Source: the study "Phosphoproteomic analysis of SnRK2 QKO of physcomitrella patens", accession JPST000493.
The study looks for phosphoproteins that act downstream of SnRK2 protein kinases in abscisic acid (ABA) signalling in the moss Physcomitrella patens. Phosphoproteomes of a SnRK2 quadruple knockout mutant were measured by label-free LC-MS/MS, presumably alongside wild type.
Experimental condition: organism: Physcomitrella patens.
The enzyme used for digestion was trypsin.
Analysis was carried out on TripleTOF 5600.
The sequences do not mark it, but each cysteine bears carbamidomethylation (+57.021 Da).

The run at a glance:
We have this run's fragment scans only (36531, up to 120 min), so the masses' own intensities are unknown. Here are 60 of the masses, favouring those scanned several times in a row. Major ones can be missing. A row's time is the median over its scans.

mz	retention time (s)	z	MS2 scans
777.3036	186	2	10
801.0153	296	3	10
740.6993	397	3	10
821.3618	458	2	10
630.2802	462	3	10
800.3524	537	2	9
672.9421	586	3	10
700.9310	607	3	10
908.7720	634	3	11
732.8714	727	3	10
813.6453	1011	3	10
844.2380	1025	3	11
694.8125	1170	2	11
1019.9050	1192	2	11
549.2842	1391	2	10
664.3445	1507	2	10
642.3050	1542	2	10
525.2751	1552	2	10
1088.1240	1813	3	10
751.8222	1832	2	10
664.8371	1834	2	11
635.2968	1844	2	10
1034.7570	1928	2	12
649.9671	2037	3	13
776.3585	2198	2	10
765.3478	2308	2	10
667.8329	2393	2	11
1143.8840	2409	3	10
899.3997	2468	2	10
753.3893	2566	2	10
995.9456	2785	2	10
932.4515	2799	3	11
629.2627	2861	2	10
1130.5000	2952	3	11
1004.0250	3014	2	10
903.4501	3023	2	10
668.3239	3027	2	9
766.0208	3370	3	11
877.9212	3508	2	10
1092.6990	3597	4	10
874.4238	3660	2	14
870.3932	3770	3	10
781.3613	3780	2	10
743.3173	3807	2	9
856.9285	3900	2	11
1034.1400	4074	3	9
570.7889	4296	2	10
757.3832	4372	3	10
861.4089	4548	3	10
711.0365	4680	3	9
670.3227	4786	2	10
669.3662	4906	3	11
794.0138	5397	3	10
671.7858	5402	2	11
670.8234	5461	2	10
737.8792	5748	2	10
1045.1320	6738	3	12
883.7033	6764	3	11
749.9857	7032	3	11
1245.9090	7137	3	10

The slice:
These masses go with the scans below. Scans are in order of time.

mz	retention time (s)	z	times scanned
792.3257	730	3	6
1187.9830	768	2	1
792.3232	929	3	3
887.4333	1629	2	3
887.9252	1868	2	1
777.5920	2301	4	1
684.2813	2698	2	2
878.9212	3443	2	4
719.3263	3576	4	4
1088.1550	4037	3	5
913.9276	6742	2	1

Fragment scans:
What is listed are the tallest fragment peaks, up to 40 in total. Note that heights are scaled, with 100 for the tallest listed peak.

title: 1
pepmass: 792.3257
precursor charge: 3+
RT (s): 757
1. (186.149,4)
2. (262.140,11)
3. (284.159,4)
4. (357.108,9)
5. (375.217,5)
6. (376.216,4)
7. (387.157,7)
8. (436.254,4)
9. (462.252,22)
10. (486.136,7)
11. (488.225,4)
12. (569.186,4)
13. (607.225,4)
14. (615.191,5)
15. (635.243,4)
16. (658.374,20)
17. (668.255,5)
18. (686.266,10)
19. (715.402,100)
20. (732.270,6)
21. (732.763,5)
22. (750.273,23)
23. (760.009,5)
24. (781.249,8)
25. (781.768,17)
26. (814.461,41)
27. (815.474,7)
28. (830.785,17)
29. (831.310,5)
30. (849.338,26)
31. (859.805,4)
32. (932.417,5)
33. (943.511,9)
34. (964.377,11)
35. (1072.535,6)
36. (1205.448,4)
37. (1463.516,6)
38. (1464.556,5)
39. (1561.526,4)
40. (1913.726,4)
Assigned peaks: 262.140 -> y2; 284.159 -> int PVS; 375.217 -> y3; 387.157 -> b3; 462.252 -> y4; 635.243 -> b5; 658.374 -> y6; 715.402 -> y7; 732.270 -> b6-H2O; 750.273 -> b6; 781.249 -> b13 2+; 814.461 -> y8; 830.785 -> b14 2+; 849.338 -> b7; 943.511 -> y9; 964.377 -> b8; 1072.535 -> y10; 1205.448 -> b11-H3PO4; 1463.516 -> b13-H3PO4; 1561.526 -> b13; 1913.726 -> b17
Top hit: RDDTM[Oxidation]DVDS[Phospho]GDEEVGPVSIDK
Conf.: almost certain

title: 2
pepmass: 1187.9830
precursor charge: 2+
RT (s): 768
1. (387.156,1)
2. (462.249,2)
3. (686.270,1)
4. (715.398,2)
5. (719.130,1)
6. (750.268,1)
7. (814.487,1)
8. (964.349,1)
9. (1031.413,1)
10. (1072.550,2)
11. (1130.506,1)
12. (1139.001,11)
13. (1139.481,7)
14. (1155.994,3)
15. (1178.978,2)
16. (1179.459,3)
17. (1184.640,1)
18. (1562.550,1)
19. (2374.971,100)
Same neutral mass as scan 1, in a different charge state and at about the same time. Shared peaks include that scan's b3, b6, y4, y7 and y10.
Assigned peaks: 387.156 -> b3; 462.249 -> y4; 686.270 -> b6-CH4SO; 715.398 -> y7; 750.268 -> b6; 964.349 -> b8; 1072.550 -> y10; 1139.001 -> precursor-H3PO4 2+; 1178.978 -> precursor-H2O 2+; 1179.459 -> precursor-NH3 2+; 1562.550 -> b14-H3PO4
Top hit: RDDTM[Oxidation]DVDS[Phospho]GDEEVGPVSIDK
Conf.: highly likely

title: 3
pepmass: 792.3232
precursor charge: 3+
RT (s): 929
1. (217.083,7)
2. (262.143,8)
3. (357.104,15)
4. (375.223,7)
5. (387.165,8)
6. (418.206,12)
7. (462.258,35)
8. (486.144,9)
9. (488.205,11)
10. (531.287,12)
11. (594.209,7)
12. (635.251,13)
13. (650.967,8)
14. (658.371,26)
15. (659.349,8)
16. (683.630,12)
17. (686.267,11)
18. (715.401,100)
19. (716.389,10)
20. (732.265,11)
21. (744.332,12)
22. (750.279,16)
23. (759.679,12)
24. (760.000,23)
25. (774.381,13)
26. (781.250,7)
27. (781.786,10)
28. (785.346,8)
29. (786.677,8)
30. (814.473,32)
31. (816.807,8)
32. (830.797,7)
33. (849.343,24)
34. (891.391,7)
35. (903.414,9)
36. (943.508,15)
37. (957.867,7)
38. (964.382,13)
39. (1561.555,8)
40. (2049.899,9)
The same neutral mass as scan 2, at another charge, but 3 min later. The peaks in common include that scan's b3, b6, y4 and y7.
Assigned peaks: 217.083 -> int DT; 262.143 -> y2; 375.223 -> y3; 387.165 -> b3; 462.258 -> y4; 488.205 -> b4; 635.251 -> b5; 658.371 -> y6; 715.401 -> y7; 732.265 -> b6-H2O; 750.279 -> b6; 759.679 -> precursor-H3PO4 3+; 781.250 -> b13 2+; 781.786 -> b14-H3PO4 2+; 785.346 -> b7-CH4SO; 814.473 -> y8; 830.797 -> b14 2+; 849.343 -> b7; 943.508 -> y9; 964.382 -> b8
Top hit: RDDTM[Oxidation]DVDS[Phospho]GDEEVGPVSIDK
Conf.: almost certain

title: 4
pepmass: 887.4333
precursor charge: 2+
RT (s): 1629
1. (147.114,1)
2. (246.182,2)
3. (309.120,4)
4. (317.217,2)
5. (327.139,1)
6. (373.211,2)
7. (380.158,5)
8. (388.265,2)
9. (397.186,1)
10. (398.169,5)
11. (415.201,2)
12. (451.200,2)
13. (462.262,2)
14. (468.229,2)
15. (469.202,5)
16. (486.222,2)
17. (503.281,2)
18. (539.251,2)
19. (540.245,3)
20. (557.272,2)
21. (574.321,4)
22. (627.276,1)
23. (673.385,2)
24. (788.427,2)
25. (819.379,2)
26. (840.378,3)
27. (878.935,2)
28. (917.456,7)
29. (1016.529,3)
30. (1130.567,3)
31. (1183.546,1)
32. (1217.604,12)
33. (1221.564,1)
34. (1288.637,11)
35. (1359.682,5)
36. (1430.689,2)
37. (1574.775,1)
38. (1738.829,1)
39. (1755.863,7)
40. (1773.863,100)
Assigned peaks: 147.114 -> y1; 246.182 -> y2; 317.217 -> y3; 397.186 -> b5-H2O; 398.169 -> b5-NH3; 415.201 -> b5; 468.229 -> b6-H2O; 469.202 -> b6-NH3; 486.222 -> b6; 503.281 -> y5; 539.251 -> b7-H2O; 540.245 -> b7-NH3; 557.272 -> b7; 574.321 -> y6; 627.276 -> b8-NH3; 673.385 -> y7; 788.427 -> y8; 840.378 -> b10-NH3; 878.935 -> precursor-NH3 2+; 917.456 -> y9; 1016.529 -> y10; 1130.567 -> y11; 1183.546 -> b13-NH3; 1217.604 -> y12; 1288.637 -> y13; 1359.682 -> y14; 1430.689 -> y15; 1574.775 -> y17; 1773.863 -> precursor
Top hit: QAGSAAASNVEDVADAAVK
Conf.: almost certain

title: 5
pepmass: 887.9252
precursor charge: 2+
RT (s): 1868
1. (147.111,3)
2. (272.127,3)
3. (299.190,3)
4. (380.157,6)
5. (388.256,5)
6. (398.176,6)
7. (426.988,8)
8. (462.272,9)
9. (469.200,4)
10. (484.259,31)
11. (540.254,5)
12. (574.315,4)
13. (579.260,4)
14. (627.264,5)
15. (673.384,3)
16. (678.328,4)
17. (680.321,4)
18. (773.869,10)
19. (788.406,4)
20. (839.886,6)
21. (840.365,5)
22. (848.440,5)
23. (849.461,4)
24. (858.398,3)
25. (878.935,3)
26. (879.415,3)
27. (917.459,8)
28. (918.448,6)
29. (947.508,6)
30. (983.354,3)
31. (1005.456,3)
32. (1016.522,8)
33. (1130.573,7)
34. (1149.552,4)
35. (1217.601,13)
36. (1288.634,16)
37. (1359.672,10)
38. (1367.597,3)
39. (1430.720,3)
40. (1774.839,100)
Relative to scan 4, this peptide measures about 0.98 Da heavier. Shared peaks include scan 4's y7, y9, y10, y11, y12, y13, y14 and y15.
Assigned peaks: 147.111 -> y1; 388.256 -> y4; 469.200 -> b6-H2O; 574.315 -> y6; 627.264 -> b8-H2O; 673.384 -> y7; 788.406 -> y8; 858.398 -> b10; 878.935 -> precursor-H2O 2+; 879.415 -> precursor-NH3 2+; 917.459 -> y9; 1016.522 -> y10; 1130.573 -> y11; 1217.601 -> y12; 1288.634 -> y13; 1359.672 -> y14; 1430.720 -> y15; 1774.839 -> precursor
Top hit: Q[Deamidated]AGSAAASNVEDVADAAVK
Conf.: almost certain

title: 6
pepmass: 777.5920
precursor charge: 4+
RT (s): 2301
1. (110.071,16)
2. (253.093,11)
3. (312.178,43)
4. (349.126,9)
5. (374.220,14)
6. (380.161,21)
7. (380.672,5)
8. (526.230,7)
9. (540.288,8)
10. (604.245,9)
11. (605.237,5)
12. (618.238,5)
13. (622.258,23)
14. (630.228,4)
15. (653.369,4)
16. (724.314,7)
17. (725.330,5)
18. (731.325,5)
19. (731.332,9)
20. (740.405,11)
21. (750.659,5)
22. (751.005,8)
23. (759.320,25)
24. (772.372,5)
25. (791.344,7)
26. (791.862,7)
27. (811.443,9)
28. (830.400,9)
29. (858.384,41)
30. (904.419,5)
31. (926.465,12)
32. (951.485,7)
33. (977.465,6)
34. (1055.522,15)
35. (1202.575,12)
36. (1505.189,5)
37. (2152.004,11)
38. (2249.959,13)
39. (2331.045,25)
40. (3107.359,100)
Assigned peaks: 110.071 -> Imm-H; 253.093 -> b2; 312.178 -> y2; 349.126 -> b3-H2O; 380.161 -> b7 2+; 540.288 -> y4; 604.245 -> b6-H2O; 605.237 -> b6-NH3; 618.238 -> int PEFED; 622.258 -> b6; 653.369 -> y5; 731.325 -> a7; 740.405 -> y6; 750.659 -> y20 3+; 759.320 -> b7; 791.344 -> b16-H3PO4 2+; 811.443 -> y7; 858.384 -> b8; 926.465 -> y8; 1055.522 -> y9; 1202.575 -> y10; 2152.004 -> y20-H3PO4; 2249.959 -> y20; 2331.045 -> y21-H2O; 3107.359 -> precursor
Top hit: HDNPSAHVPTPTSGS[Phospho]NPEFEDASLIDHR
Conf.: less likely
Could also be: HDNPSAHVPTPTS[Phospho]GSNPEFEDASLIDHR [less likely]; HDNPSAHVPT[Phospho]PTSGSNPEFEDASLIDHR [less likely]; HDNPSAHVPTPT[Phospho]SGSNPEFEDASLIDHR [less likely]
Positional isomers that this scan does not fully resolve.

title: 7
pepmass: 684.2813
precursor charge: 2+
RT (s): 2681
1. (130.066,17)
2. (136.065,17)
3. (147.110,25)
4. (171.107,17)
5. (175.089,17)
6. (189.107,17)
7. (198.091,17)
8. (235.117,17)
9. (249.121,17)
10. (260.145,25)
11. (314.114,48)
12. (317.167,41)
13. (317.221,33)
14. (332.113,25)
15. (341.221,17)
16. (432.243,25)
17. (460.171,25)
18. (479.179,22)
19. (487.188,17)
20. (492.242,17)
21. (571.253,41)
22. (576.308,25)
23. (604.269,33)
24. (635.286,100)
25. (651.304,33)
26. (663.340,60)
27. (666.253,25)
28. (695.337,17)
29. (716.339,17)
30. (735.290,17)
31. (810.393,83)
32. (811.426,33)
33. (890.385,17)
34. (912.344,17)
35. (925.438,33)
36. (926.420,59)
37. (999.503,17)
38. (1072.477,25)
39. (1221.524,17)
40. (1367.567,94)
Assigned peaks: 198.091 -> b3-H3PO4; 317.221 -> y3; 432.243 -> y4; 571.253 -> y11-H3PO4 2+; 576.308 -> y6; 635.286 -> precursor-H3PO4 2+; 663.340 -> y7; 810.393 -> y8; 925.438 -> y9; 1072.477 -> y10; 1367.567 -> precursor
Top hit: GAS[Phospho]FDFSGSDGLK
Conf.: almost certain

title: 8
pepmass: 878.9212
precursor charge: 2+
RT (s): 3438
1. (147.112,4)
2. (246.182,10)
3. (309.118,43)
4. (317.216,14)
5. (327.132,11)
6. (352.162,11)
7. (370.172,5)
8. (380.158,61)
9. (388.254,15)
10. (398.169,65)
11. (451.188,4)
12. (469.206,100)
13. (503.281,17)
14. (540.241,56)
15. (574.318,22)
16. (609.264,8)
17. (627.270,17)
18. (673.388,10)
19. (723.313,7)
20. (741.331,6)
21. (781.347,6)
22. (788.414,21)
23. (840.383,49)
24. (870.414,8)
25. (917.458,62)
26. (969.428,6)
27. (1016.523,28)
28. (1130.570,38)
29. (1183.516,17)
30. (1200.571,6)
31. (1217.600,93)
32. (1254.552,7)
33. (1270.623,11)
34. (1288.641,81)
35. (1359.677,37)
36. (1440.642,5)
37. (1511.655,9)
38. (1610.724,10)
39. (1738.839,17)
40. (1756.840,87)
Compared with scan 4, this peptide measures about 17.02 Da lighter. Shared peaks include scan 4's y7, y8, y9, y10, y11, y12, y13 and y14. Moved by the same mass: that scan's b5 to 398.169, b6 to 469.206, b7 to 540.241.
Assigned peaks: 147.112 -> y1; 246.182 -> y2; 309.118 -> b4-H2O; 317.216 -> y3; 327.132 -> b4; 370.172 -> a5; 380.158 -> b5-H2O; 388.254 -> y4; 398.169 -> b5; 451.188 -> b6-H2O; 469.206 -> b6; 503.281 -> y5; 540.241 -> b7; 574.318 -> y6; 609.264 -> b8-H2O; 627.270 -> b8; 673.388 -> y7; 723.313 -> b9-H2O; 788.414 -> y8; 840.383 -> b10; 870.414 -> precursor-NH3 2+; 917.458 -> y9; 969.428 -> b11; 1016.523 -> y10; 1130.570 -> y11; 1183.516 -> b13; 1200.571 -> y12-NH3; 1217.600 -> y12; 1254.552 -> b14; 1270.623 -> y13-H2O; 1288.641 -> y13; 1359.677 -> y14; 1440.642 -> b16; 1511.655 -> b17; 1610.724 -> b18; 1756.840 -> precursor
Top hit: [Gln->pyro-Glu]-QAGSAAASNVEDVADAAVK
Conf.: almost certain

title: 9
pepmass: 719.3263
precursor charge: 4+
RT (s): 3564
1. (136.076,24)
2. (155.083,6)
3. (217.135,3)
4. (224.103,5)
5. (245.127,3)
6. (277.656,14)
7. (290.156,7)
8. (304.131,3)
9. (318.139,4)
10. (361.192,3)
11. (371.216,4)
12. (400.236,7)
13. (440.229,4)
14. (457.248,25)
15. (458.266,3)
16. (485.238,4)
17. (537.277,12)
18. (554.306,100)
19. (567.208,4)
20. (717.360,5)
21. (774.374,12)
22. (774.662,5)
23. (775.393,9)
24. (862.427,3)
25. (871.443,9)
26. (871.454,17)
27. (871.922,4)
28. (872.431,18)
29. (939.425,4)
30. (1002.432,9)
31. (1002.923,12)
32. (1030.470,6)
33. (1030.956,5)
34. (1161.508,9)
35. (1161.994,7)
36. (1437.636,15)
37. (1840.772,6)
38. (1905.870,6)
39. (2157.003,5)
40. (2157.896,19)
Assigned peaks: 136.076 -> Imm-Y; 155.083 -> int PG; 217.135 -> int PF-CO; 245.127 -> int PF; 277.656 -> y5 2+; 400.236 -> y3; 440.229 -> y4-NH3; 457.248 -> y4; 537.277 -> y5-NH3; 554.306 -> y5; 717.360 -> y6; 774.374 -> y7; 871.443 -> y8; 871.922 -> b17-H3PO4 2+; 1002.432 -> b18 2+; 1030.470 -> b20-H3PO4 2+; 1437.636 -> precursor 2+; 1840.772 -> b17; 1905.870 -> b18-H3PO4; 2157.896 -> b20
Top hit: GGS[Phospho]PGPFPEHLQHFSGQYPGYPGPQR
Conf.: about even
Could also be: GGSPGPFPEHLQHFS[Phospho]GQYPGYPGPQR [about even]
Positional isomers that this scan does not fully resolve.

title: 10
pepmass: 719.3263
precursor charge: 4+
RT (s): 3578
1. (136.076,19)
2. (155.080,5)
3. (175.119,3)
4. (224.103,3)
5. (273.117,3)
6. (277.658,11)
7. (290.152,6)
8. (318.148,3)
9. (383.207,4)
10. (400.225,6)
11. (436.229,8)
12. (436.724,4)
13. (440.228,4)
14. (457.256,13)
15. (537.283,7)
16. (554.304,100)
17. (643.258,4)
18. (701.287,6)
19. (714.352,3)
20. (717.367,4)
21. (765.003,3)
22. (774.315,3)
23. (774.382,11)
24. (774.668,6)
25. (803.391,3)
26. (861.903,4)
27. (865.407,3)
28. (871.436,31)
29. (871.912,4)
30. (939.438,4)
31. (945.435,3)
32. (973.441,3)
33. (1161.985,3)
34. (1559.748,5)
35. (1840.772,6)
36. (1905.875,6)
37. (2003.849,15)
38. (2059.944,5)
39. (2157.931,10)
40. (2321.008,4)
Assigned peaks: 136.076 -> Imm-Y; 155.080 -> int PG; 175.119 -> y1; 273.117 -> int SGQ; 277.658 -> y5 2+; 383.207 -> y3-NH3; 400.225 -> y3; 436.229 -> y8 2+; 440.228 -> y4-NH3; 457.256 -> y4; 537.283 -> y5-NH3; 554.304 -> y5; 717.367 -> y6; 774.382 -> y7; 871.436 -> y8; 871.912 -> b17-H3PO4 2+; 945.435 -> b10-H3PO4; 1840.772 -> b17; 1905.875 -> b18-H3PO4; 2003.849 -> b18; 2059.944 -> b20-H3PO4; 2157.931 -> b20; 2321.008 -> b21
Top hit: GGS[Phospho]PGPFPEHLQHFSGQYPGYPGPQR
Conf.: more likely than not
Could also be: GGSPGPFPEHLQHFS[Phospho]GQYPGYPGPQR [less likely]
Positional isomers that this scan does not fully resolve.

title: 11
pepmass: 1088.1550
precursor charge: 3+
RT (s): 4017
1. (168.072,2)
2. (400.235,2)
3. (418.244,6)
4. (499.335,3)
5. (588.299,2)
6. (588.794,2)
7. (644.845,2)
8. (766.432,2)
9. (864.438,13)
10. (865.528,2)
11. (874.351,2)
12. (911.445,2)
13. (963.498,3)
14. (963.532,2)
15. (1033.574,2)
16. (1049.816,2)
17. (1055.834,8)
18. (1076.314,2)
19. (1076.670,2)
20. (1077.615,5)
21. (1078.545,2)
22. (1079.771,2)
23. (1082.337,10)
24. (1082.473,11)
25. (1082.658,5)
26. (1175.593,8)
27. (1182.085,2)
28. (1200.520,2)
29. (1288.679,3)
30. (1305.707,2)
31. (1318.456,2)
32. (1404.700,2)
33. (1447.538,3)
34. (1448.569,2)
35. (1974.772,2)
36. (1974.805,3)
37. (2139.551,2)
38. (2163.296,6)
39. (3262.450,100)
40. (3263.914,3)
Assigned peaks: 499.335 -> y4; 588.299 -> y10 2+; 644.845 -> y11 2+; 864.438 -> y7; 865.528 -> y8-H3PO4; 963.498 -> y8; 1077.615 -> y10-H3PO4; 1078.545 -> y9; 1082.473 -> precursor-NH3 3+; 1175.593 -> y10; 1288.679 -> y11; 1305.707 -> y12-H3PO4; 1318.456 -> b11; 1447.538 -> b12; 1974.772 -> b17; 3262.450 -> precursor
Top hit: EYSQDHEANDEEIEGLDLPDVPTS[Phospho]PVRK
Conf.: more likely than not
Could also be: EYSQDHEANDEEIEGLDLPDVPT[Phospho]SPVRK [less likely]
Positional isomers that this scan does not fully resolve.

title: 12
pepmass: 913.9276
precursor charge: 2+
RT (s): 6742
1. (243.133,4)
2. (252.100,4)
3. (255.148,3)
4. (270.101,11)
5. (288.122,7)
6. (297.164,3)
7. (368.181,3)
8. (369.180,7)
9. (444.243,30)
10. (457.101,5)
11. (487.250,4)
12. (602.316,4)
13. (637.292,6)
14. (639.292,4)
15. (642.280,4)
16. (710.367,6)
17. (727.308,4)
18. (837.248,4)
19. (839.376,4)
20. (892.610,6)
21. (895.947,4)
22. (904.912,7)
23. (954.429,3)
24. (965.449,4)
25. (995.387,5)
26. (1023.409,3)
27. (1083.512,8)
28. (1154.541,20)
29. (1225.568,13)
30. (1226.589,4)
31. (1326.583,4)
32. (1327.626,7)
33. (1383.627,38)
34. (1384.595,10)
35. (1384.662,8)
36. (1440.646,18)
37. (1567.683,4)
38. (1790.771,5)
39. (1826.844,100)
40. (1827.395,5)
Assigned peaks: 243.133 -> y2-NH3; 288.122 -> b3; 369.180 -> b4-H2O; 444.243 -> y4; 602.316 -> y6; 839.376 -> b17-H2O 2+; 904.912 -> precursor-H2O 2+; 1083.512 -> y10; 1154.541 -> y11; 1225.568 -> b12; 1383.627 -> b14; 1440.646 -> y14; 1567.683 -> b16
Top hit: DATVNTAAENTHSAPSQL
Conf.: highly likely

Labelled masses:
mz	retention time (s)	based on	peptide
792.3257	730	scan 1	RDDTM[Oxidation]DVDS[Phospho]GDEEVGPVSIDK
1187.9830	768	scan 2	RDDTM[Oxidation]DVDS[Phospho]GDEEVGPVSIDK
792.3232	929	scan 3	RDDTM[Oxidation]DVDS[Phospho]GDEEVGPVSIDK
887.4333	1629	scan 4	QAGSAAASNVEDVADAAVK
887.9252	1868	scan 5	Q[Deamidated]AGSAAASNVEDVADAAVK
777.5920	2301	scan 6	HDNPSAHVPTPTSGS[Phospho]NPEFEDASLIDHR (site uncertain)
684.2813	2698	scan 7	GAS[Phospho]FDFSGSDGLK
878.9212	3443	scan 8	[Gln->pyro-Glu]-QAGSAAASNVEDVADAAVK
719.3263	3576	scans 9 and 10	GGS[Phospho]PGPFPEHLQHFSGQYPGYPGPQR (site uncertain)
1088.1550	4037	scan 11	EYSQDHEANDEEIEGLDLPDVPTS[Phospho]PVRK (site uncertain)
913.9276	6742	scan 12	DATVNTAAENTHSAPSQL